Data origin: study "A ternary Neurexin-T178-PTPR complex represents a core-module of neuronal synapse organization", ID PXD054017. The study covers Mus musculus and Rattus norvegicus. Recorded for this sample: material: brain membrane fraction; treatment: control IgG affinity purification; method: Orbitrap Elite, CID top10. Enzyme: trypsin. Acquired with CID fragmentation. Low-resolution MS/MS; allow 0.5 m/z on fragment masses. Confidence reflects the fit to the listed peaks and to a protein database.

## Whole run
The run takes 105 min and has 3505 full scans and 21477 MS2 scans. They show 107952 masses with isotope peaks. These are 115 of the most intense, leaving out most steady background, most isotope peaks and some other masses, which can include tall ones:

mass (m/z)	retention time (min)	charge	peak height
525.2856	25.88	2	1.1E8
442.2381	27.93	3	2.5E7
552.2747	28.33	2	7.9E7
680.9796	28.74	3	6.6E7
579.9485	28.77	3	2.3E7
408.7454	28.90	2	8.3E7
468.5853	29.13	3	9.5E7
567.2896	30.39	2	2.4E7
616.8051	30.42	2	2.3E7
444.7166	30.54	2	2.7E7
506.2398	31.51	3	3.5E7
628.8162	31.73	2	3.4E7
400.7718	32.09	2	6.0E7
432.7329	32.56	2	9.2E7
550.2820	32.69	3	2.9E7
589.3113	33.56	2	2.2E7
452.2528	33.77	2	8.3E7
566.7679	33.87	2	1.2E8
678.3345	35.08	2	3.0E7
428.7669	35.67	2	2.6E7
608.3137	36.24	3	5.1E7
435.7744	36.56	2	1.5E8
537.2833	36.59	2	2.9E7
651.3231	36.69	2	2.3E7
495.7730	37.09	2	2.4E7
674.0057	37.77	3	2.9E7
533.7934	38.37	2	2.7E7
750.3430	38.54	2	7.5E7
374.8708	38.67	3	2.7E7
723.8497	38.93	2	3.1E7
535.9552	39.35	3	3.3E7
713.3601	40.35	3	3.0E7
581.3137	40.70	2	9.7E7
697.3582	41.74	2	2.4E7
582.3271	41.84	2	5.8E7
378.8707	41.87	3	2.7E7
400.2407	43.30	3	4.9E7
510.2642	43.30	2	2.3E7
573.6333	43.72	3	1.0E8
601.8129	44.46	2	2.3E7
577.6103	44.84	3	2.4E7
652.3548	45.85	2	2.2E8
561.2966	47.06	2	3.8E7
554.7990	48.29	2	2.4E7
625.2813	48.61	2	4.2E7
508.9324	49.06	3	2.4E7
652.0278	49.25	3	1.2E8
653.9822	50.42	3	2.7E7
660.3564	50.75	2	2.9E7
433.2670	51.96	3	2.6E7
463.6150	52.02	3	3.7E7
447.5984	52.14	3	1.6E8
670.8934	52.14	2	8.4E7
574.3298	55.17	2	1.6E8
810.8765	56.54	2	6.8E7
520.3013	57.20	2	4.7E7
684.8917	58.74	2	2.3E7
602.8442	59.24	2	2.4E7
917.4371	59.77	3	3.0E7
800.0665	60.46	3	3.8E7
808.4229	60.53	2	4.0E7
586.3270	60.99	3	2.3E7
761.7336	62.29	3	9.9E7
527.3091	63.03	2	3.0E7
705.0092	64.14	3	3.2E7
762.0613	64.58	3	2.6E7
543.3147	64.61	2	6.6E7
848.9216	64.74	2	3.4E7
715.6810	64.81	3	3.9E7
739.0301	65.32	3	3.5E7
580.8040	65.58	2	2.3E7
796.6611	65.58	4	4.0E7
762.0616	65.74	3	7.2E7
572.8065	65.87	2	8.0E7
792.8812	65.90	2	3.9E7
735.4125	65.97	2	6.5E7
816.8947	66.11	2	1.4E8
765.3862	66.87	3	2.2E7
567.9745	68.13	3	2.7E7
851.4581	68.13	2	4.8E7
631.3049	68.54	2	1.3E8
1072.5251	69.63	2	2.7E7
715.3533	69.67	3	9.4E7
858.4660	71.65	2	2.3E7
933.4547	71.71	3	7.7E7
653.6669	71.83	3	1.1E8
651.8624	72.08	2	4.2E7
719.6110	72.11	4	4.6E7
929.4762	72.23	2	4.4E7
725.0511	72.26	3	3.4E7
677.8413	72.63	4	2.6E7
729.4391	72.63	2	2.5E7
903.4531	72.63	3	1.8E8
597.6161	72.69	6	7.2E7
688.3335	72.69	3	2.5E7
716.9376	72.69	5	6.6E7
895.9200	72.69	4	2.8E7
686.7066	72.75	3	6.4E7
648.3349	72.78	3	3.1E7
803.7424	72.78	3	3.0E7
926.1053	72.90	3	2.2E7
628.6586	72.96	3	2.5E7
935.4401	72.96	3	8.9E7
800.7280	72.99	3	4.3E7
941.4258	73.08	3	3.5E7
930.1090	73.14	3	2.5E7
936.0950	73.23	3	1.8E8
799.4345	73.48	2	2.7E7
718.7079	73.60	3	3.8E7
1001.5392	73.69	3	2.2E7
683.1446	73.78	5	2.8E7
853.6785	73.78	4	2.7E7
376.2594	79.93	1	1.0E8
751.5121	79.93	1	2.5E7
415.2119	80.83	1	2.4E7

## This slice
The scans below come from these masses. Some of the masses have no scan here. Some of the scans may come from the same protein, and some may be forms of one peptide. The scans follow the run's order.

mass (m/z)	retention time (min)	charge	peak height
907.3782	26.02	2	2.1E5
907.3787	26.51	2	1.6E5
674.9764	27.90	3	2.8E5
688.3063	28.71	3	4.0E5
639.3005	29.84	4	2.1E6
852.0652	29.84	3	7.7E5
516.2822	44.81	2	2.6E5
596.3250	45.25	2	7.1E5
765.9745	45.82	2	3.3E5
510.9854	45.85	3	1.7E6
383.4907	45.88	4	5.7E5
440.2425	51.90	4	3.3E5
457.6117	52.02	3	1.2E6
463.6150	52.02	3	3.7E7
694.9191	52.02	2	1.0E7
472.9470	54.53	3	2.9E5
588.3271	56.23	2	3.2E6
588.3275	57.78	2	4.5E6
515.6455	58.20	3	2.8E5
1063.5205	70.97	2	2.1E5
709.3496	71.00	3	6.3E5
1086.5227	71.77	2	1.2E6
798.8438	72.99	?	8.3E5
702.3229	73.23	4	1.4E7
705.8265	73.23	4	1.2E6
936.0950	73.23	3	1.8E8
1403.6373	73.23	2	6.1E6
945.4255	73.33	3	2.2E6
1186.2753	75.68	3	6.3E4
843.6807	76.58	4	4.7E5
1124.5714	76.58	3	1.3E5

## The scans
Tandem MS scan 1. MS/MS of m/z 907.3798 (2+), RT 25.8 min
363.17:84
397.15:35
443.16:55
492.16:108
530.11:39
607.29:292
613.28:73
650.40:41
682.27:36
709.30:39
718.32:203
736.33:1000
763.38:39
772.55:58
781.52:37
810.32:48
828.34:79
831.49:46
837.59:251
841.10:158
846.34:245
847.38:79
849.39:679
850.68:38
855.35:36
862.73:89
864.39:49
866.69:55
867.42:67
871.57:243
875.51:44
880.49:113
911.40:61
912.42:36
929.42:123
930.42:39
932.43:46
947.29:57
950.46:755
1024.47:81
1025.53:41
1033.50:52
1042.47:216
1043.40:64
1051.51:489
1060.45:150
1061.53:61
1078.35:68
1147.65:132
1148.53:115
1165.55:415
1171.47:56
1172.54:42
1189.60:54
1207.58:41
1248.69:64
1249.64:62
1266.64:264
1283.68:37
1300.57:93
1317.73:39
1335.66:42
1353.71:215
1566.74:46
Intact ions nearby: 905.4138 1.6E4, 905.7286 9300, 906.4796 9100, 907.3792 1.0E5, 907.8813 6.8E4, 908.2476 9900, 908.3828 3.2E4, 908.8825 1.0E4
Best candidate: ESS[Formyl]ESTNTTIEDEDTK, very low, 35%; alternatively ES[Formyl]SESTNTTIEDEDTK, very low, 35%; alternatively [Formyl]-ESSESTNTTIEDEDTK, very low, 15%
Positional isomers that this scan does not fully resolve.
Protein: Calcium/calmodulin-dependent protein kinase type II subunit alpha (Camk2a, P11798, Mus musculus)
Peak labels for the leading candidate: 736.33 y6, 950.46 y8, 849.39 y7, 1051.51 y9, 1165.55 y10, 607.29 y5, 1266.64 y11, 846.34 b8-H2O, 1353.71 y12, 718.32 y6-H2O, 1060.45 b10-H2O, 492.16 y4, 363.17 y3, 1078.35 b10, 1248.69 y11-H2O, 947.29 b9-H2O, 443.16 b4-H2O, 1189.60 b11-H2O, 1033.50 y9-H2O, 864.39 b8, 1566.74 b14, 932.43 y8-H2O, 831.49 y7-H2O, 1335.66 y12-H2O, 1207.58 b11, 763.38 b7, 530.11 b5-H2O

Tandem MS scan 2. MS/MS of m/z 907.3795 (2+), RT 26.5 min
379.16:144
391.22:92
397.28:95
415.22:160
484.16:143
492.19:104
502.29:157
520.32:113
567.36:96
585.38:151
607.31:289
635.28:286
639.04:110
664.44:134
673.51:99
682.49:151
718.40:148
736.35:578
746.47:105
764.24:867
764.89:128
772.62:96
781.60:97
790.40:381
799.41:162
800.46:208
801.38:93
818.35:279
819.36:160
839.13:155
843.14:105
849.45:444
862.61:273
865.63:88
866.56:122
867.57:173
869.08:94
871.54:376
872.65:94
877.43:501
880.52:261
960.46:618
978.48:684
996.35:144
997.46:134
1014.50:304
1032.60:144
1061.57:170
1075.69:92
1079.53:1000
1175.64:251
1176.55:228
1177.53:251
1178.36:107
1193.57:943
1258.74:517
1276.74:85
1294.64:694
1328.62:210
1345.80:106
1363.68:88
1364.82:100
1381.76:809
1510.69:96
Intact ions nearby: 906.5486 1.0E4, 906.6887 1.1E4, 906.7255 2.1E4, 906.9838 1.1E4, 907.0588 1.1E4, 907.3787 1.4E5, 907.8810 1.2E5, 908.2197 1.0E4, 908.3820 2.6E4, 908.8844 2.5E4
Best candidate: ESSESTNTTIEDEDT[Formyl]K, moderate, 75%; alternatively ESSESTNTT[Formyl]IEDEDTK, very low, 5%
Positional isomers that this scan does not fully resolve.
Protein: Calcium/calmodulin-dependent protein kinase type II subunit alpha (Camk2a, P11798, Mus musculus)
Peak labels for the leading candidate: 1079.53 y9, 1193.57 y10, 764.24 y6, 1381.76 y12, 1294.64 y11, 978.48 y8, 877.43 y7, 635.28 y5, 818.35 b8-H2O, 799.41 y14++, 415.22 b4-H2O, 502.29 y4-H2O or b5-H2O, 718.40 b7-NH3, 520.32 y4 or b5, 843.14 y15++, 492.19 a5, 1510.69 y13, 391.22 y3, 1363.68 y12-H2O

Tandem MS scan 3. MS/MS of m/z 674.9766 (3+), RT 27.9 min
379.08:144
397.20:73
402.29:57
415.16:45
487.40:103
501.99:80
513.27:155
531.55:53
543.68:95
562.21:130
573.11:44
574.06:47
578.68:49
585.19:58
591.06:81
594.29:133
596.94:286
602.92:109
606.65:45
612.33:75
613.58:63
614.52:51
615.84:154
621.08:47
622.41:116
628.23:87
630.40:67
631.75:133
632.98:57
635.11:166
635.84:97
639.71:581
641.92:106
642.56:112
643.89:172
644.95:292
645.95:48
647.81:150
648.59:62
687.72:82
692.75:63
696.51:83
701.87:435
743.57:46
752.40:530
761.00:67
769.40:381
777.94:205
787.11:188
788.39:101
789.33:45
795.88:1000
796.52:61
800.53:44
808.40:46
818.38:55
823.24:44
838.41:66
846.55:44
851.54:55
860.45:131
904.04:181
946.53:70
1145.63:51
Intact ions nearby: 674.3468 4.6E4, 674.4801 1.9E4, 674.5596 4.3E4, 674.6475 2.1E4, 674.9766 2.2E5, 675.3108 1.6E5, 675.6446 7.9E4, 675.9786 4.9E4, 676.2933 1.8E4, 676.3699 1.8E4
Best candidate: ESSESTNTTIEDE[Dehydrated]DTKVR, very low, 20%; alternatively ESSESTNTTIEDEDT[Dehydrated]KVR, very low, 20%; alternatively ESSESTNTTIEDED[Dehydrated]TKVR, very low, 20%; alternatively ESSESTNTTIE[Dehydrated]DEDTKVR, very low, 10%
Positional isomers that this scan does not fully resolve.
Protein: Calcium/calmodulin-dependent protein kinase type II subunit alpha (Camk2a, P11798, Mus musculus), if the peptide is right
Peak labels for the leading candidate: 795.88 y14++, 752.40 y13++, 701.87 y12++, 644.95 y11++, 787.11 y14-H2O++, 904.04 y16++, 647.81 b12++, 594.29 y10++, 860.45 y15++, 487.40 y8++, 635.84 y11-H2O++, 543.68 y9++, 501.99 y13+++ or b5-H2O, 761.00 b14++, 402.29 y3, 818.38 b8-H2O, 415.16 b4-H2O

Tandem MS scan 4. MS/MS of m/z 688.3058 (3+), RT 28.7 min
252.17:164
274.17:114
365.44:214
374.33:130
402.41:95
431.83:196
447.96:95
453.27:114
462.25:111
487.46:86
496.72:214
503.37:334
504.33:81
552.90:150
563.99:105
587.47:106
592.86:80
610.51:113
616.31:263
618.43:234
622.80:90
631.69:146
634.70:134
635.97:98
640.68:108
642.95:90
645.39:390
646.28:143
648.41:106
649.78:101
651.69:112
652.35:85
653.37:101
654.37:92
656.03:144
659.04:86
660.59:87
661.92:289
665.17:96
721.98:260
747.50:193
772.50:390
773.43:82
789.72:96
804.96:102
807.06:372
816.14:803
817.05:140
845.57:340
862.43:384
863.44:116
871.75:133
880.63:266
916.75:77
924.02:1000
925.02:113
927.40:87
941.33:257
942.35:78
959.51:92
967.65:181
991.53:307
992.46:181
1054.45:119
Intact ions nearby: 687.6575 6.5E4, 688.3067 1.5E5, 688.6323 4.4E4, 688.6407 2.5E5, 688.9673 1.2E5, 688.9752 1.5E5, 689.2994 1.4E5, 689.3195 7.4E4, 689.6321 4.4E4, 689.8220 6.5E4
Best candidate: none found

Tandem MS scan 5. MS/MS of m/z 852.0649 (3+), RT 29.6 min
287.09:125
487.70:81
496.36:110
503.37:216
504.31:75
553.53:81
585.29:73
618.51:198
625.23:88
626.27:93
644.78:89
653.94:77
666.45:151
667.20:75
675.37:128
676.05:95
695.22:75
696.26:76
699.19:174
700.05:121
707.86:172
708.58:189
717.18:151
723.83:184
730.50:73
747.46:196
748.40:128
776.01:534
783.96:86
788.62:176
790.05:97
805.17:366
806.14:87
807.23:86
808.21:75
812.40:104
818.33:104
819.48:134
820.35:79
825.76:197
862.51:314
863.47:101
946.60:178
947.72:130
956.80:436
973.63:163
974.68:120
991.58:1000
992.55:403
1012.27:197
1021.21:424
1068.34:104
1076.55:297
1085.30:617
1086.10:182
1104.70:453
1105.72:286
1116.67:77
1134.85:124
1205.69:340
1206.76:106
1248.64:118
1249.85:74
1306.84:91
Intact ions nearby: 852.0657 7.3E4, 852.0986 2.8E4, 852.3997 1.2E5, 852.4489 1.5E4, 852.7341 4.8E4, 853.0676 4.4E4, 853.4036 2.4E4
Best candidate: NDGVKESSESTNTTIEDEDTKVR, very high, 99%
Protein: Calcium/calmodulin-dependent protein kinase type II subunit alpha (Camk2a, P11798, Mus musculus)
Peak labels: 991.58 y8, 1085.30 y19++, 776.01 y21+++, 1104.70 y9, 956.80 y17++, 1021.21 y18++, 992.55 y8 iso1, 805.17 y14++, 1205.69 y10, 862.51 y7, 1105.72 y9 iso1, 503.37 y4, 618.51 y5, 747.46 y6, 723.83 y19+++, 946.60 b9, 973.63 y8-H2O, 666.45 b13-H2O++, 947.72 b9 iso1, 675.37 b13++, 287.09 b3, 1134.85 y20++, 974.68 y8-H2O iso1, 1248.64 b12, 496.36 b5-H2O or y8++, 1206.76 y10 iso1, 863.47 y7 iso1, 1306.84 y11, 653.94 y11++, 1116.67 b11-H2O, 504.31 y4 iso1

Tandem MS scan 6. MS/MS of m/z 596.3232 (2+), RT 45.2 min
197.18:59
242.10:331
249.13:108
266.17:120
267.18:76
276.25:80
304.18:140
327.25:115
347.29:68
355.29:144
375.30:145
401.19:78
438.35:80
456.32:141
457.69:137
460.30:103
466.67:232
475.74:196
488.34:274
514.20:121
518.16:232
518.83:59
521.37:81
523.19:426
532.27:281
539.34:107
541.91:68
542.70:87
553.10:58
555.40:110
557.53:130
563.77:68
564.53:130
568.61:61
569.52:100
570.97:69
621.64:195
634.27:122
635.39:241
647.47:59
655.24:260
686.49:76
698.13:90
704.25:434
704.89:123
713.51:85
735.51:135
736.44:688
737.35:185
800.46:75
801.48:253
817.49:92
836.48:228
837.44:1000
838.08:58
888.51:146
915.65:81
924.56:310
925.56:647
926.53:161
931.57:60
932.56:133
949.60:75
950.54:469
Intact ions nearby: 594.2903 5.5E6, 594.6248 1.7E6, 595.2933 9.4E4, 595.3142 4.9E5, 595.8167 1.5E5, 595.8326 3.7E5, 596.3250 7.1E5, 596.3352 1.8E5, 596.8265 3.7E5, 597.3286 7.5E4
Best candidate: GAILTTM[Oxidation]LAT[Formyl]R, high, 90%
Protein: Calcium/calmodulin-dependent protein kinase type II subunit alpha (Camk2a, P11798, Mus musculus) (or a close relative)
Peak labels: 837.44 y7, 736.44 y6, 950.54 y8, 242.10 b3, 488.34 y4, 635.39 y5, 475.74 y8++, 737.35 y6 iso1, 888.51 b9, 375.30 y3, 355.29 b4, 456.32 b5, 304.18 y2, 932.56 y8-H2O, 327.25 a4, 539.34 b6-H2O, 817.49 b8, 438.35 b5-H2O, 686.49 b7-H2O, 800.46 b8-NH3

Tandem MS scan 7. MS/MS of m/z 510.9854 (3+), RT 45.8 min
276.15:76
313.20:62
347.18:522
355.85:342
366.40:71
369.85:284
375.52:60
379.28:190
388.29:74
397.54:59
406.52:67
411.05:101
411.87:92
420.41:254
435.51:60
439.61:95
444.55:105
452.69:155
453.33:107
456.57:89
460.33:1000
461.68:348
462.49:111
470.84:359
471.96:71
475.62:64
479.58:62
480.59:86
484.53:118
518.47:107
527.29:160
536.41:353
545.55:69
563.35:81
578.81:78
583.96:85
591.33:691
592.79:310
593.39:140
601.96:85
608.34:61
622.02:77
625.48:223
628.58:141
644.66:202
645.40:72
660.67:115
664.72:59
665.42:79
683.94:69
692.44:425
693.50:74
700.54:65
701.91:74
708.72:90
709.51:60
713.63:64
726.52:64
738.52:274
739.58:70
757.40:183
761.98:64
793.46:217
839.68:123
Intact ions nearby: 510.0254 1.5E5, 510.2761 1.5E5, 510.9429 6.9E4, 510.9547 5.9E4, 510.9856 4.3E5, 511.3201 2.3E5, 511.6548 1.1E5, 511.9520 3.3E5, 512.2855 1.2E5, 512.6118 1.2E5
Best candidate: KLK[Methyl]GAILTTMLATR, high, 85%
Protein: Calcium/calmodulin-dependent protein kinase type II subunit alpha (Camk2a, P11798, Mus musculus) (or a close relative)
Peak labels: 460.33 y4, 591.33 y5, 347.18 y3, 692.44 y6, 470.84 b9++, 536.41 b10++, 592.79 b11++, 369.85 b7++, 738.52 b7, 420.41 b8++, 625.48 b6, 793.46 y7, 628.58 b12++, 839.68 b8, 583.96 b11-H2O++, 276.15 y2, 701.91 y13++, 693.50 y6 iso1, 645.40 y12++, 366.40 b3-H2O, 739.58 b7 iso1

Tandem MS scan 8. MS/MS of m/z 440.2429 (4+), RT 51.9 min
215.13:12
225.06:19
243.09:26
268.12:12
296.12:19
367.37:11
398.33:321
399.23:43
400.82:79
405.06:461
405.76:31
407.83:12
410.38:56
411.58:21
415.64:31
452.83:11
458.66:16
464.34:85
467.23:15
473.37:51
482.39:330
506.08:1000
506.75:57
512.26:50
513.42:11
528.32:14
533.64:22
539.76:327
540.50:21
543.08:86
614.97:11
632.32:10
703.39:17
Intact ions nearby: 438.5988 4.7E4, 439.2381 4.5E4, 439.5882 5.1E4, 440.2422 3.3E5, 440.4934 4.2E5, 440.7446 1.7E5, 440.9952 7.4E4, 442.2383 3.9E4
Best candidate: [Formyl]-ITAAEALKHPWISHR, low, 55%; alternatively IT[Formyl]AAEALKHPWISHR, very low, 25%; alternatively ITAAEALK[Formyl]HPWISHR, very low, 5%
Positional isomers that this scan does not fully resolve.
Protein: Calcium/calmodulin-dependent protein kinase type II subunit alpha (Camk2a, P11798, Mus musculus)
Peak labels for the leading candidate: 506.08 y13+++, 482.39 b9++ or y12+++, 539.76 y14+++, 398.33 y6++, 473.37 b9-H2O++, 512.26 y4, 415.64 y10+++, 243.09 b2, 513.42 y4 iso1

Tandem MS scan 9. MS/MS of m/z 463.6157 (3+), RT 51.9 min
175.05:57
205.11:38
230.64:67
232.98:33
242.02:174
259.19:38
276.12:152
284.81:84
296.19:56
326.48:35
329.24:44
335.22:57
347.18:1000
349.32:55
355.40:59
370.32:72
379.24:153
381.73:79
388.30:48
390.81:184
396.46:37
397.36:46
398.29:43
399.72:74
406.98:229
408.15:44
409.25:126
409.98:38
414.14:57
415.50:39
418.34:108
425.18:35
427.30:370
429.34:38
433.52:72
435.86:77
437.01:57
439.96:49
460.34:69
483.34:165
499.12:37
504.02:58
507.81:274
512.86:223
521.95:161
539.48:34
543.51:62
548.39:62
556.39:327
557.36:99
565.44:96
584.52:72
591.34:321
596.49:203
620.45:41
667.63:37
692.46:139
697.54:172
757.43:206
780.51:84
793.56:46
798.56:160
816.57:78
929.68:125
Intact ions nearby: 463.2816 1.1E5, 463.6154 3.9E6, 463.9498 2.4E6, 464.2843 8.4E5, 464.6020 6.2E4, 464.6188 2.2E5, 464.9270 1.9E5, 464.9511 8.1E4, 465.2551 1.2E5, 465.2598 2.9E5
Against scan 7, the neutral mass is about 142.11 Da lighter. Recurring here: that scan's y2, y3, y4, y5, y6 and y7. Moved by the same mass, divided by the ion's charge: that scan's b6 to 483.34 (b5 here), b7 to 596.49 (b6 here), b8 to 697.54 (b7 here), b8++ to 349.32 (b7++ here), b11++ to 521.95 (b10++ here).
Best candidate: LKGAILTTMLATR, very high, 99%
Protein: Calcium/calmodulin-dependent protein kinase type II subunit alpha (Camk2a, P11798, Mus musculus) (or a close relative)
Peak labels: 347.18 y3, 591.34 y5, 512.86 b10-H2O++, 596.49 b6, 390.81 b8-H2O++, 697.54 b7, 483.34 b5, 521.95 b10++, 798.56 b8, 276.12 y2, 692.46 y6, 929.68 b9, 565.44 y11-H2O++, 780.51 b8-H2O, 370.32 b4, 460.34 y4, 230.64 y4++, 175.05 y1, 296.19 y5++, 349.32 b7++, 397.36 y7++, 793.56 y7, 329.24 y3-H2O, 259.19 y2-NH3

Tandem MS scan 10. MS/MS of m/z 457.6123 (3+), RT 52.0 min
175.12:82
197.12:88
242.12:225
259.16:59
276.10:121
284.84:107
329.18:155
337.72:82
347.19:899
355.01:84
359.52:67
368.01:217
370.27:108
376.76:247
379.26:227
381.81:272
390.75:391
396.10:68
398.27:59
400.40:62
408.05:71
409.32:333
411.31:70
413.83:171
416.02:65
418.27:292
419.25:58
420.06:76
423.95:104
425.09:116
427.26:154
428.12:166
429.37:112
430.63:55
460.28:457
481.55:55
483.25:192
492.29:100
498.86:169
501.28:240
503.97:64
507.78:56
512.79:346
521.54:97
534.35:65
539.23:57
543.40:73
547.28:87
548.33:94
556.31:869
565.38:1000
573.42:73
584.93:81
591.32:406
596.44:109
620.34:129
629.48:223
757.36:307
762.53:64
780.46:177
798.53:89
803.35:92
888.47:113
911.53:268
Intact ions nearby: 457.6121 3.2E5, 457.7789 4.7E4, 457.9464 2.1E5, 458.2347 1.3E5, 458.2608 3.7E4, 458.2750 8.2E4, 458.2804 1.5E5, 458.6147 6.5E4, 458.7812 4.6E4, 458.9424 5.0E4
Relative to scan 9, the neutral mass is about 18.01 Da lighter. The peaks in common include scan 9's b4, b5, b6, y1, y2, y3, y4 and y5. Shifted by that mass, divided by the ion's charge: that scan's b8 to 780.46, b9 to 911.53, b10++ to 512.79.
Best candidate: LKGAILTT[Dehydrated]MLATR, moderate, 70%; alternatively LKGAILT[Dehydrated]TMLATR, very low, 20%
Positional isomers that this scan does not fully resolve.
Protein: Calcium/calmodulin-dependent protein kinase type II subunit alpha (Camk2a, P11798, Mus musculus) (or a close relative)
Peak labels for the leading candidate: 565.38 y11++, 347.19 y3, 556.31 y11-H2O++, 460.28 y4, 591.32 y5, 390.75 b8++, 512.79 b10++, 381.81 b8-H2O++, 911.53 b9, 501.28 y9++, 242.12 b2, 629.48 y12++, 483.25 b5, 780.46 b8, 276.10 y2, 888.47 y8, 596.44 b6, 370.27 b4, 492.29 y9-H2O++, 548.33 b11++, 175.12 y1, 337.72 y6++, 762.53 b8-H2O, 503.97 b10-H2O++, 259.16 y2-NH3

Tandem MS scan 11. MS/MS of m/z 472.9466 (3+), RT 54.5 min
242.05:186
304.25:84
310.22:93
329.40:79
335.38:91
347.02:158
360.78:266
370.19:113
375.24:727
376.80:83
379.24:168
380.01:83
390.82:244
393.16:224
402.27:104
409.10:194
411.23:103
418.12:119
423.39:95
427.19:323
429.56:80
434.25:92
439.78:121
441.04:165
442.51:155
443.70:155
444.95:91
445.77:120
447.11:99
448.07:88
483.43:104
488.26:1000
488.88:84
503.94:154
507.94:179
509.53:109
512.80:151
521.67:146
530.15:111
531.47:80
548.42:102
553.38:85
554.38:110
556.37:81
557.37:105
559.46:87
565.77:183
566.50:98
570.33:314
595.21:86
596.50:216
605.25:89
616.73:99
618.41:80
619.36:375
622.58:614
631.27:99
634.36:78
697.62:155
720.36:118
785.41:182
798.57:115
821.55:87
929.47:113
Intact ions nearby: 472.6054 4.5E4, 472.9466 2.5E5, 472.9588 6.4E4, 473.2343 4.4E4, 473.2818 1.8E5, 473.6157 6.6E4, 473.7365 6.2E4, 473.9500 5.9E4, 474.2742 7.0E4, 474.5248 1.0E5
Relative to scan 9, the neutral mass is about 27.99 Da heavier. Recurring here: that scan's b4, b5, b6, b7, b8 and b9. Moved by the same mass: that scan's y2 to 304.25, y3 to 375.24, y4 to 488.26, y5 to 619.36, y6 to 720.36.
Best candidate: LKGAILTTMLAT[Formyl]R, high, 90%
Protein: Calcium/calmodulin-dependent protein kinase type II subunit alpha (Camk2a, P11798, Mus musculus) (or a close relative)
Peak labels: 488.26 y4, 375.24 y3, 619.36 y5, 360.78 y6++, 596.50 b6, 697.62 b7, 720.36 y6, 798.57 b8, 370.19 b4, 929.47 b9, 557.37 b11++, 483.43 b5, 411.23 y7++, 821.55 y7, 304.25 y2

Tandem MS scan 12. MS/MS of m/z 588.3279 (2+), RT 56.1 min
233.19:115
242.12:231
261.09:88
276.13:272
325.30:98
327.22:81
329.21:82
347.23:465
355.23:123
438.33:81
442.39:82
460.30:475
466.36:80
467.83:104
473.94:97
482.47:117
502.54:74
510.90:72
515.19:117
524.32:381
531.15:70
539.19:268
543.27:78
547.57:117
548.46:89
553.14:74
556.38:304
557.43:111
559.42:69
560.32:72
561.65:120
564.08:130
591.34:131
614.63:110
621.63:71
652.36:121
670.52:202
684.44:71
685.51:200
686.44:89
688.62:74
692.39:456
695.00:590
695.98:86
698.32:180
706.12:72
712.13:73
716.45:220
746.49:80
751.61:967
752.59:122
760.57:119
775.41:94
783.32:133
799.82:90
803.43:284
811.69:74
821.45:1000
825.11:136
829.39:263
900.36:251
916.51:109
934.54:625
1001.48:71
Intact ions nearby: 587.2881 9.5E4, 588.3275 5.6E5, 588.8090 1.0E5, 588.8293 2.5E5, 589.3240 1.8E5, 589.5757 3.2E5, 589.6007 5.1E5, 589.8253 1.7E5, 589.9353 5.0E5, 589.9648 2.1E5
Relative to scan 6, this peptide measures about 15.99 Da lighter. Recurring here: scan 6's b3 and b4. Shifted by that mass, divided by the ion's charge: scan 6's y7 to 821.45, y8 to 934.54, y8++ to 467.83.
Best candidate: GAILT[Formyl]TMLATR, high, 90%
Protein: Calcium/calmodulin-dependent protein kinase type II subunit alpha (Camk2a, P11798, Mus musculus) (or a close relative)
Peak labels: 821.45 y7, 934.54 y8, 460.30 y4, 347.23 y3, 692.39 y6, 524.32 y9++, 803.43 y7-H2O, 276.13 y2, 829.39 b8, 900.36 b9, 242.12 b3, 716.45 b7, 698.32 b7-H2O, 591.34 y5, 355.23 b4, 916.51 y8-H2O, 467.83 y8++, 329.21 y3-H2O, 327.22 a4, 466.36 b5-H2O, 1001.48 b10

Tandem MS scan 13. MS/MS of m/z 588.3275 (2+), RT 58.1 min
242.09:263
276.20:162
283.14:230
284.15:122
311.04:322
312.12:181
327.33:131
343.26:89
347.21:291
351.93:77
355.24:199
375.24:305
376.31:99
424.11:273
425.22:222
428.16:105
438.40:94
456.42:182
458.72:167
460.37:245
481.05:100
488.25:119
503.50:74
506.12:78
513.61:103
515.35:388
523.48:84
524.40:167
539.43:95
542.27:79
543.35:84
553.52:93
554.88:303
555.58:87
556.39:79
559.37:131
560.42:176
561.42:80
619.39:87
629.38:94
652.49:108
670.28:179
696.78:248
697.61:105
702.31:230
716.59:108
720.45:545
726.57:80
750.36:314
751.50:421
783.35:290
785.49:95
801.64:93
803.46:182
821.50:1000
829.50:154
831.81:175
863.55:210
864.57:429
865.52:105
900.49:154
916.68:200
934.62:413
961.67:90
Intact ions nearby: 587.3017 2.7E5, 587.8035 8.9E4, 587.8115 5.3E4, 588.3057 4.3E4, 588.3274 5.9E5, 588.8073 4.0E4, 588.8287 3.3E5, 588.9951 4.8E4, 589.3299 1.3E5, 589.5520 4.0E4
Best candidate: GAILTTMLAT[Formyl]R, very low, 25%; alternatively GAILTT[Formyl]MLATR, very low, 15%
Positional isomers that this scan does not fully resolve.
Protein: Calcium/calmodulin-dependent protein kinase type II subunit alpha (Camk2a, P11798, Mus musculus) (or a close relative), if the peptide is right
Peak labels for the leading candidate: 821.50 y7, 720.45 y6, 934.62 y8, 375.24 y3, 242.09 b3, 355.24 b4, 803.46 y7-H2O, 456.42 b5, 524.40 y9++, 327.33 a4, 488.25 y4, 376.31 y3 iso1, 539.43 b6-H2O, 438.40 b5-H2O, 801.64 b8, 619.39 y5, 351.93 y6-H2O++

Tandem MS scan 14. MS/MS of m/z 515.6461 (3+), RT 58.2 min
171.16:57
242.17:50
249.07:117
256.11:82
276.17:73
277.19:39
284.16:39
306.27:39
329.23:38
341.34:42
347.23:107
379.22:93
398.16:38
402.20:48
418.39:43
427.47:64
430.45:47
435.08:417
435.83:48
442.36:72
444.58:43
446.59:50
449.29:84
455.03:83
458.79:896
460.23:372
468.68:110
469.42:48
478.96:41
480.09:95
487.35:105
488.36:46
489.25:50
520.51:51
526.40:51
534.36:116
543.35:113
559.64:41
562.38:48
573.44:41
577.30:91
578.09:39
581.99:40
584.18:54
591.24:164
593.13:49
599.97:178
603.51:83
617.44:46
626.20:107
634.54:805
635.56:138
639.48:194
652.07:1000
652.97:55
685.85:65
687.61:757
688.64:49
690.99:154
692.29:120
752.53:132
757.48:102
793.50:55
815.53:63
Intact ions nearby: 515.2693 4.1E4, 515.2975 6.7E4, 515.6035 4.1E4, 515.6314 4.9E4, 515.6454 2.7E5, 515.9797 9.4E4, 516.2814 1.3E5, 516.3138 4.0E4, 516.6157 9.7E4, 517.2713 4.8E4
Best candidate: [Formyl]-KLKGAILTTMLATR, very low, 35%; alternatively KLK[Formyl]GAILTTMLATR, very low, 25%; alternatively K[Formyl]LKGAILTTMLATR, very low, 20%
Positional isomers that this scan does not fully resolve.
Protein: Calcium/calmodulin-dependent protein kinase type II subunit alpha (Camk2a, P11798, Mus musculus) (or a close relative), if the peptide is right
Peak labels for the leading candidate: 460.23 y4, 639.48 b6, 599.97 b11++, 591.24 y5, 752.53 b7, 692.29 y6, 534.36 b10-H2O++, 543.35 b10++, 347.23 y3, 276.17 y2, 442.36 y4-H2O, 793.50 y7, 526.40 b5, 242.17 a2, 329.23 y3-H2O, 398.16 b3

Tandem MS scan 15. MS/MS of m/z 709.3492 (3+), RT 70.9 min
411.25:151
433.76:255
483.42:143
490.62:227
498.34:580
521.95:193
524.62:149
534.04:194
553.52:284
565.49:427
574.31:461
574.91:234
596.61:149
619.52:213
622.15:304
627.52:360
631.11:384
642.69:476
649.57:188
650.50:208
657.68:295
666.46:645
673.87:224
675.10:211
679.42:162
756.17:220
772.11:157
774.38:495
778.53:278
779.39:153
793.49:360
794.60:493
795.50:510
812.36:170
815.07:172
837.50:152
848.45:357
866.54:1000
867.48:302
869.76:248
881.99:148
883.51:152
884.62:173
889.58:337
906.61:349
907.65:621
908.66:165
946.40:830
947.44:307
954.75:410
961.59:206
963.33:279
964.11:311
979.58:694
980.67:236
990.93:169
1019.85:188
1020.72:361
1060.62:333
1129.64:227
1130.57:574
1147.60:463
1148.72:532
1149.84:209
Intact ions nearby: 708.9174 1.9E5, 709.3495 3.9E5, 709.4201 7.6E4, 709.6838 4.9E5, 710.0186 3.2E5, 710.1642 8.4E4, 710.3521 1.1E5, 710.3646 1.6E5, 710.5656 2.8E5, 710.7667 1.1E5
Best candidate: VTE[Dehydrated]QLIEAISNGDFESYTK, low, 45%; alternatively VT[Dehydrated]EQLIEAISNGDFESYTK, very low, 30%; alternatively VTEQLIE[Dehydrated]AISNGDFESYTK, very low, 10%
Positional isomers that this scan does not fully resolve.
Protein: Calcium/calmodulin-dependent protein kinase type II subunit alpha (Camk2a, P11798, Mus musculus)
Peak labels for the leading candidate: 866.54 b8, 946.40 y8, 979.58 b9, 666.46 b6 or y12++, 498.34 y4, 795.50 b7, 774.38 y6, 1147.60 y10, 574.31 y10++, 631.11 y11++, 889.58 y7, 1060.62 y9, 947.44 y8 iso1, 867.48 b8 iso1, 778.53 y14-H2O++ or b7-NH3, 980.67 b9 iso1, 490.62 b9++, 619.52 b12++, 961.59 b9-H2O, 534.04 b10++, 521.95 y9-H2O++, 815.07 b15++, 411.25 y3

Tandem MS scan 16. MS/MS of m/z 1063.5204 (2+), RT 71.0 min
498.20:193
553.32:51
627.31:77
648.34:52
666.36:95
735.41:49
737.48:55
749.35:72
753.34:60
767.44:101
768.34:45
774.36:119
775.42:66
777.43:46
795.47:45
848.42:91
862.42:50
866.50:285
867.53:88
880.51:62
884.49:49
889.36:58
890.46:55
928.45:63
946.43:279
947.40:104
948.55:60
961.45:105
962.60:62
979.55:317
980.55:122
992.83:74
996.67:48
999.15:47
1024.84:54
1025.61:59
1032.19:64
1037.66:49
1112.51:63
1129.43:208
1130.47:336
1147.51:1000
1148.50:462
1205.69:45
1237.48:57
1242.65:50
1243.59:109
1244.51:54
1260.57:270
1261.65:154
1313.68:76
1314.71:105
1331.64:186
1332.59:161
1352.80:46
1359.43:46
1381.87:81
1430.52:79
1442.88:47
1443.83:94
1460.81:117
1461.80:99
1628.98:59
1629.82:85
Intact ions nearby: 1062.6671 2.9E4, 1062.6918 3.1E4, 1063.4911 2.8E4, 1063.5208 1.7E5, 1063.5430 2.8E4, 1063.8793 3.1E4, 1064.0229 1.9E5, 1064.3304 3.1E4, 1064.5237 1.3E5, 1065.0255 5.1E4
Best candidate: VT[Dehydrated]EQLIEAISNGDFESYTK, low, 45%; alternatively VTE[Dehydrated]QLIEAISNGDFESYTK, low, 40%
Positional isomers that this scan does not fully resolve.
Protein: Calcium/calmodulin-dependent protein kinase type II subunit alpha (Camk2a, P11798, Mus musculus)
Peak labels for the leading candidate: 1147.51 y10, 1148.50 y10 iso1, 1130.47 y10-NH3, 979.55 b9, 866.50 b8, 946.43 y8, 1260.57 y11, 1129.43 y10-H2O, 498.20 y4, 1331.64 y12, 1332.59 y12 iso1, 1261.65 y11 iso1, 980.55 b9 iso1, 774.36 y6, 1460.81 y13, 1243.59 y11-NH3, 961.45 b9-H2O, 947.40 y8 iso1, 767.44 a7, 1461.80 y13 iso1, 666.36 b6, 848.42 b8-H2O, 867.53 b8 iso1, 627.31 y5, 1313.68 y12-H2O, 775.42 y6 iso1, 928.45 y8-H2O, 889.36 y7, 1244.51 y11-NH3 iso1, 648.34 b6-H2O, 553.32 b5, 1242.65 y11-H2O, 1352.80 b13, 777.43 b7-H2O, 795.47 b7

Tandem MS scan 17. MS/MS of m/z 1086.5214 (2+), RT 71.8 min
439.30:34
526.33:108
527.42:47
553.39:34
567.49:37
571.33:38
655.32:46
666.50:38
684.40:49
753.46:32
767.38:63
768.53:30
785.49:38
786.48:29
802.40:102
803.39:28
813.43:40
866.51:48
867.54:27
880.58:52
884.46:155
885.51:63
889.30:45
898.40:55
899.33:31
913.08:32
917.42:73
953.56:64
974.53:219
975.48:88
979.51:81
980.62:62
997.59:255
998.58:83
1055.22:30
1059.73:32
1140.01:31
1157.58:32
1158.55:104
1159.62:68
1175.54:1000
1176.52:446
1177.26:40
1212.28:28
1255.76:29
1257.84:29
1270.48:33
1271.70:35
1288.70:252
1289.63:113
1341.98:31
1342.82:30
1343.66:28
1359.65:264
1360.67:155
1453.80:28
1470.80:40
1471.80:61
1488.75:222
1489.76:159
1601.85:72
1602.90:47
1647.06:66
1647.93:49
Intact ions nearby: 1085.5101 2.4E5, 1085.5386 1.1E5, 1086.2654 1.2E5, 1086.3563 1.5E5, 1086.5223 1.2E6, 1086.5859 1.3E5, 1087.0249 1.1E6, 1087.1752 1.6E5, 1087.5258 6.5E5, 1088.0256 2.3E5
Best candidate: VTEQLIEAISNGDFESYT[Formyl]K, low, 45%; alternatively VTEQLIEAISNGDFES[Formyl]YTK, low, 45%
Positional isomers that this scan does not fully resolve.
Protein: Calcium/calmodulin-dependent protein kinase type II subunit alpha (Camk2a, P11798, Mus musculus)
Peak labels for the leading candidate: 1175.54 y10, 1176.52 y10 iso1, 1359.65 y12, 997.59 b9, 1288.70 y11, 1488.75 y13, 974.53 y8, 1489.76 y13 iso1, 1360.67 y12 iso1, 884.46 b8, 1289.63 y11 iso1, 526.33 y4, 1158.55 y10-NH3, 802.40 y6, 975.48 y8 iso1, 998.58 b9 iso1, 979.51 b9-H2O, 917.42 y7, 1601.85 y14, 1159.62 y10-NH3 iso1, 885.51 b8 iso1, 684.40 b6, 866.51 b8-H2O, 527.42 y4 iso1, 1602.90 y14 iso1, 655.32 y5, 813.43 b7, 666.50 b6-H2O, 571.33 b5, 1271.70 y11-NH3, 439.30 y3, 553.39 b5-H2O, 1157.58 y10-H2O, 1255.76 b12, 803.39 y6 iso1

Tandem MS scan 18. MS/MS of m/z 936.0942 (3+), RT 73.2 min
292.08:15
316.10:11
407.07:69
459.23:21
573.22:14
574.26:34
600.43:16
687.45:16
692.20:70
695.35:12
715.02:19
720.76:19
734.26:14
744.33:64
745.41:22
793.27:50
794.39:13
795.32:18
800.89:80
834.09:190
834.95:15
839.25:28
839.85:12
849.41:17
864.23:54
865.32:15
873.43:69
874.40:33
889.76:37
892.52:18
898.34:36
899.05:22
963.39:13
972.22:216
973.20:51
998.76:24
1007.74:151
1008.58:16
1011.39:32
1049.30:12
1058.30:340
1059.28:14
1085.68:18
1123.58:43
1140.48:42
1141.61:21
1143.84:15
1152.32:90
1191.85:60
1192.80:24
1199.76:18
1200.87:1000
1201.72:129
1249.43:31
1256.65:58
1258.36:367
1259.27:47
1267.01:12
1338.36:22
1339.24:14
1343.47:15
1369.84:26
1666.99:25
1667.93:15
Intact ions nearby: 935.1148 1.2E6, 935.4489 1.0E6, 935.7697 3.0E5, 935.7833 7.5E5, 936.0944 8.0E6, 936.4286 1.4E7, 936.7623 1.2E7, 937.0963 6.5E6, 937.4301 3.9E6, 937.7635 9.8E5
Best candidate: MC[Carbamidomethyl]DPGMTAFEPEALGNLVEGLDFHR, very high, 99%
Protein: Calcium/calmodulin-dependent protein kinase type II subunit alpha (Camk2a, P11798, Mus musculus)
Peak labels: 1200.87 y22++, 1258.36 y23++, 1058.30 y19++, 972.22 y17++, 834.09 y15++, 1007.74 y18++, 1152.32 y21++, 800.89 y22+++, 692.20 b6, 407.07 b3, 873.43 y7, 744.33 y6, 1256.65 y11, 864.23 b8, 793.27 b7, 1123.58 y20++, 1140.48 b10, 898.34 y16++, 574.26 y4, 874.40 y7 iso1, 1011.39 b9, 839.25 y23+++, 1369.84 y12, 1666.99 y15, 745.41 y6 iso1, 1338.36 y24++, 459.23 y3, 1141.61 b10 iso1, 865.32 b8 iso1, 1667.93 y15 iso1, 292.08 b2, 794.39 b7 iso1

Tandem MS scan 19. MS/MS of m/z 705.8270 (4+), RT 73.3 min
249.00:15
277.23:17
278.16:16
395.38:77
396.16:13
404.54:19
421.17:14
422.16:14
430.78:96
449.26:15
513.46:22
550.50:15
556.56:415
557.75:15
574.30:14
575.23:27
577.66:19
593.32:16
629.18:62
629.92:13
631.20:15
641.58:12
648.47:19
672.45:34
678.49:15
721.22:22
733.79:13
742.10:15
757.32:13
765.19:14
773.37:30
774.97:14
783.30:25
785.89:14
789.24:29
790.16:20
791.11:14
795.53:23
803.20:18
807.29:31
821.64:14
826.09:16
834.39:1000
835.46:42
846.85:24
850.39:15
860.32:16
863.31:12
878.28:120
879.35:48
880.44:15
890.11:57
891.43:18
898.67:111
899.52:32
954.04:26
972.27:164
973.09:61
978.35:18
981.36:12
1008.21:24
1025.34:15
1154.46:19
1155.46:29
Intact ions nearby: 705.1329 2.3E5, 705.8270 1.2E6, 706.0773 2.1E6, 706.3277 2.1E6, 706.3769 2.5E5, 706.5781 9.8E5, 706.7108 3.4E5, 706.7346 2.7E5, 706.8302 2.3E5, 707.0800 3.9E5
Best candidate: none found

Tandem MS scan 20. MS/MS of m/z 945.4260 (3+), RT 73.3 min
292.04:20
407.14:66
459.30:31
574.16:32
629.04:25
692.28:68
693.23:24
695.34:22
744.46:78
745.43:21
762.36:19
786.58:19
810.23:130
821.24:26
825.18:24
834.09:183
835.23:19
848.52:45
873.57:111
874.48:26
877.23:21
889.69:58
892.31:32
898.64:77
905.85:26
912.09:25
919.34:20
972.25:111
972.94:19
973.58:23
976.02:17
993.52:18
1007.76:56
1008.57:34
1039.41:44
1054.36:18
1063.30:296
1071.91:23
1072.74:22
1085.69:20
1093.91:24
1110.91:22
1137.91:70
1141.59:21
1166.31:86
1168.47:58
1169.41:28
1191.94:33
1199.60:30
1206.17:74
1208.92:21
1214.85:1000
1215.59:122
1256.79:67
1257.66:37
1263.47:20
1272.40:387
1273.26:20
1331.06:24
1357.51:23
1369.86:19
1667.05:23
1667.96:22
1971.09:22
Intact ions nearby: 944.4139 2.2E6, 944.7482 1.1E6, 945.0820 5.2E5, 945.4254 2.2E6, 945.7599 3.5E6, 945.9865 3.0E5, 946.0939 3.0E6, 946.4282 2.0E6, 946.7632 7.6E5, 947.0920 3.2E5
Relative to scan 18, this peptide measures about 28.00 Da heavier. Shared peaks include scan 18's y7, y11, y12, y15, y15++, y16++, y17++ and y18++. Shifted by that mass, divided by the ion's charge: that scan's b7 to 821.24, b8 to 892.31, b9 to 1039.41, b10 to 1168.47, y21++ to 1166.31.
Best candidate: MC[Carbamidomethyl]DPGMT[Formyl]AFEPEALGNLVEGLDFHR, high, 90%
Protein: Calcium/calmodulin-dependent protein kinase type II subunit alpha (Camk2a, P11798, Mus musculus)
Peak labels: 1214.85 y22++, 1272.40 y23++, 1063.30 y19-H2O++, 834.09 y15++, 810.23 y22+++, 972.25 y17++, 873.57 y7, 1166.31 y21++, 744.46 y6, 898.64 y16++, 692.28 b6, 1256.79 y11, 407.14 b3, 1168.47 b10, 889.69 y16-H2O++, 1007.76 y18++, 1039.41 b9, 1257.66 y11 iso1, 892.31 b8, 459.30 y3, 1199.60 y10, 1169.41 b10 iso1, 874.48 y7 iso1, 821.24 b7, 629.04 y11++, 693.23 b6 iso1, 1667.05 y15, 1667.96 y15 iso1, 745.43 y6 iso1, 1085.69 y9, 292.04 b2, 1369.86 y12

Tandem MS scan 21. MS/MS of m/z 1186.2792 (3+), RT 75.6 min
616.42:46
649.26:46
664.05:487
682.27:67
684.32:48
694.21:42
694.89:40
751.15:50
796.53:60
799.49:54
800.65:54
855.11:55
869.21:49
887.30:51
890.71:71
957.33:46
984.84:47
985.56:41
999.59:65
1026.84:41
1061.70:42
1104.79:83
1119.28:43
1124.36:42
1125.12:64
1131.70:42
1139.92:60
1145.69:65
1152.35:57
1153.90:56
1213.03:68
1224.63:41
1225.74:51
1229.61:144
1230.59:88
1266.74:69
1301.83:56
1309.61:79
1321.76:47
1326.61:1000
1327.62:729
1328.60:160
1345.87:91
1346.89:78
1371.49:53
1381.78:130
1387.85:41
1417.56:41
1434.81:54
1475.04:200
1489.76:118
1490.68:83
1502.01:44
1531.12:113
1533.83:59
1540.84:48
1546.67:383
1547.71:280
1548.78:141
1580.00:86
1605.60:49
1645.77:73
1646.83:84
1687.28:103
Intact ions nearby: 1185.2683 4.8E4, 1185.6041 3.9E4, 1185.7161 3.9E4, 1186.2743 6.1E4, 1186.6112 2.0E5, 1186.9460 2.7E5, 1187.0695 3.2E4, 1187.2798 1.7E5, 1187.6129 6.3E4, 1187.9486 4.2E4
Best candidate: GKPVDLWAC[Carbamidomethyl]GVILYILLVGYPPFWDEDQHR, high, 90%
Protein: Calcium/calmodulin-dependent protein kinase type II subunit alpha (Camk2a, P11798, Mus musculus)
Peak labels: 1326.61 y10, 1327.62 y10 iso1, 664.05 y10++, 1546.67 y12, 1547.71 y12 iso1, 1229.61 y9, 1489.76 y11, 1531.12 y25++, 1345.87 y22++, 1230.59 y9 iso1, 1646.83 y13 iso1, 1490.68 y11 iso1, 1309.61 y10-NH3, 1645.77 y13, 796.53 b7, 799.49 y6, 684.32 y5, 1502.01 b26++, 985.56 y7

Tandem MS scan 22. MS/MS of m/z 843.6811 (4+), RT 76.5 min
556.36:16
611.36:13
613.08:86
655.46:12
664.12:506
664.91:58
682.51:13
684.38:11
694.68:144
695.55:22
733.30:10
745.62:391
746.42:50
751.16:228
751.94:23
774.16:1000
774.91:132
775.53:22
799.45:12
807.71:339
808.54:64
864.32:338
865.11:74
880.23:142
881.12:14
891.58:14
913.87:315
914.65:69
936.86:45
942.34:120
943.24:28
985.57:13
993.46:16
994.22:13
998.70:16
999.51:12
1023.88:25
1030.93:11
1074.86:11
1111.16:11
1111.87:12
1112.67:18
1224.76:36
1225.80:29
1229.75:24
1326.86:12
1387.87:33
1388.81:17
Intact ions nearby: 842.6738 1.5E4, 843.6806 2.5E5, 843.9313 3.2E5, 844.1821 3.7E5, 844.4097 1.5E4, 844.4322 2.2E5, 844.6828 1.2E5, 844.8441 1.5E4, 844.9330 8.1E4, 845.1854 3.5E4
Best candidate: PVDLWAC[Carbamidomethyl]GVILYILLVGYPPFWDEDQHR, very high, 99%
Protein: Calcium/calmodulin-dependent protein kinase type II subunit alpha (Camk2a, P11798, Mus musculus)
Peak labels: 774.16 y12++, 664.12 y10++, 745.62 y11++, 807.71 b14++, 864.32 b15++, 913.87 b16++, 751.16 b13++, 694.68 b12++, 880.23 y14++, 942.34 b17++, 613.08 b11++, 936.86 y15++, 1224.76 b11, 1387.87 b12, 1225.80 b11 iso1, 1023.88 b18++, 1229.75 y9, 1388.81 b12 iso1

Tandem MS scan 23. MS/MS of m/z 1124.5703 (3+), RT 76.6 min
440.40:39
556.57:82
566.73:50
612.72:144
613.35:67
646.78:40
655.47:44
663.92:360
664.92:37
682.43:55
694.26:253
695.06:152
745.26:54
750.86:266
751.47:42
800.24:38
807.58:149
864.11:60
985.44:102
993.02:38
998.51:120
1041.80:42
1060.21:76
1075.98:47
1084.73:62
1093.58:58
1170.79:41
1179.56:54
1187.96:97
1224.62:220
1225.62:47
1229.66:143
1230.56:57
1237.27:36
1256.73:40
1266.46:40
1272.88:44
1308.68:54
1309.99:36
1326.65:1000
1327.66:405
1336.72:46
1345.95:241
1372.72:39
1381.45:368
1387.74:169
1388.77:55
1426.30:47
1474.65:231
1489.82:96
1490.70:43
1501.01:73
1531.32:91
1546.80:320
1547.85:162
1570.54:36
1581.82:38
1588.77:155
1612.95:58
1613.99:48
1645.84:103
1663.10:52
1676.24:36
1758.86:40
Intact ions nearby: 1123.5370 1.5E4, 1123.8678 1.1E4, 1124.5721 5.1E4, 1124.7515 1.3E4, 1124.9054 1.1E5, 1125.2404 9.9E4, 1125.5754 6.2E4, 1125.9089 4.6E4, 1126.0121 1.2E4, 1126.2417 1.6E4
The same neutral mass as scan 22, in a different charge state and at about the same time. Recurring here: scan 22's b11, b12, b13++, b14++, b15++, y9 and y10++.
Best candidate: PVDLWAC[Carbamidomethyl]GVILYILLVGYPPFWDEDQHR, very high, 99%
Protein: Calcium/calmodulin-dependent protein kinase type II subunit alpha (Camk2a, P11798, Mus musculus)
Peak labels: 1326.65 y10, 1327.66 y10 iso1, 1381.45 y23++, 663.92 y10++, 1546.80 y12, 750.86 b13++, 1345.95 y22++, 1474.65 y24++, 1224.62 b11, 1387.74 b12, 1547.85 y12 iso1, 1588.77 y26++, 807.58 b14++, 1229.66 y9, 998.51 b9, 1645.84 y13, 985.44 y7, 1187.96 y19++, 1489.82 y11, 556.57 b10++, 864.11 b15++, 1093.58 b10-H2O, 1230.56 y9 iso1, 682.43 b6, 1388.77 b12 iso1, 1308.68 y10-H2O, 566.73 y8++, 1225.62 b11 iso1, 1490.70 y11 iso1, 1758.86 y14, 1256.73 y21-H2O++, 440.40 y3, 993.02 y16++, 1237.27 y20++

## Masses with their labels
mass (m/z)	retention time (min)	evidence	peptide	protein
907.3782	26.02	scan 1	ESS[Formyl]ESTNTTIEDEDTK (site uncertain)	Camk2a
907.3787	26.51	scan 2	ESSESTNTTIEDEDT[Formyl]K (site uncertain)	Camk2a
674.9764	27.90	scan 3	ESSESTNTTIEDE[Dehydrated]DTKVR (only a guess)	Camk2a, if the peptide is right
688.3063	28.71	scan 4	unknown	-
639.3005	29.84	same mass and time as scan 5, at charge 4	NDGVKESSESTNTTIEDEDTKVR	Camk2a
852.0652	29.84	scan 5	NDGVKESSESTNTTIEDEDTKVR	Camk2a
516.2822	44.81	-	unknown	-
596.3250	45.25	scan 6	GAILTTM[Oxidation]LAT[Formyl]R	Camk2a (or a close relative)
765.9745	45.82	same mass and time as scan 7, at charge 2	KLK[Methyl]GAILTTMLATR	Camk2a (or a close relative)
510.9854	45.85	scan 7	KLK[Methyl]GAILTTMLATR	Camk2a (or a close relative)
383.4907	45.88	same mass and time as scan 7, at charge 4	KLK[Methyl]GAILTTMLATR	Camk2a (or a close relative)
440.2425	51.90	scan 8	[Formyl]-ITAAEALKHPWISHR (site uncertain)	Camk2a
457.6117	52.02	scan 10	LKGAILTT[Dehydrated]MLATR (site uncertain)	Camk2a (or a close relative)
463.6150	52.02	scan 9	LKGAILTTMLATR	Camk2a (or a close relative)
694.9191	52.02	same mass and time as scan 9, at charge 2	LKGAILTTMLATR	Camk2a (or a close relative)
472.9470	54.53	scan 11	LKGAILTTMLAT[Formyl]R	Camk2a (or a close relative)
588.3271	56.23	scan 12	GAILT[Formyl]TMLATR	Camk2a (or a close relative)
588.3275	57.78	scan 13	GAILTTMLAT[Formyl]R (only a guess)	Camk2a (or a close relative), if the peptide is right
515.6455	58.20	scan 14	[Formyl]-KLKGAILTTMLATR (only a guess)	Camk2a (or a close relative), if the peptide is right
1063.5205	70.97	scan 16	VT[Dehydrated]EQLIEAISNGDFESYTK (site uncertain)	Camk2a
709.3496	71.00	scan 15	VTE[Dehydrated]QLIEAISNGDFESYTK (site uncertain)	Camk2a
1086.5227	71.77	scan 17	VTEQLIEAISNGDFESYT[Formyl]K (site uncertain)	Camk2a
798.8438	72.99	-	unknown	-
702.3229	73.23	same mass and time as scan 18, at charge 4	MC[Carbamidomethyl]DPGMTAFEPEALGNLVEGLDFHR	Camk2a
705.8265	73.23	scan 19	unknown	-
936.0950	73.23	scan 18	MC[Carbamidomethyl]DPGMTAFEPEALGNLVEGLDFHR	Camk2a
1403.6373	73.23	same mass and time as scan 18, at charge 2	MC[Carbamidomethyl]DPGMTAFEPEALGNLVEGLDFHR	Camk2a
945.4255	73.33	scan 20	MC[Carbamidomethyl]DPGMT[Formyl]AFEPEALGNLVEGLDFHR	Camk2a
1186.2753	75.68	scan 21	GKPVDLWAC[Carbamidomethyl]GVILYILLVGYPPFWDEDQHR	Camk2a
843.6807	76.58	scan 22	PVDLWAC[Carbamidomethyl]GVILYILLVGYPPFWDEDQHR	Camk2a
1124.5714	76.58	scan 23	PVDLWAC[Carbamidomethyl]GVILYILLVGYPPFWDEDQHR	Camk2a

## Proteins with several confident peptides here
- Scans 1, 2, 5, 6, 7, 8, 9, 10, 11, 12, 15, 16, 17, 18, 20, 21, 22 and 23: 10 peptides of Calcium/calmodulin-dependent protein kinase type II subunit alpha (Camk2a, P11798, Mus musculus). These scans cover residues 191-220, 260-274, 298-311, 324-346 and 353-396 of its 478 residues. 3 of the peptides could also come from a close relative. Scans 3, 13 and 14 may belong here too.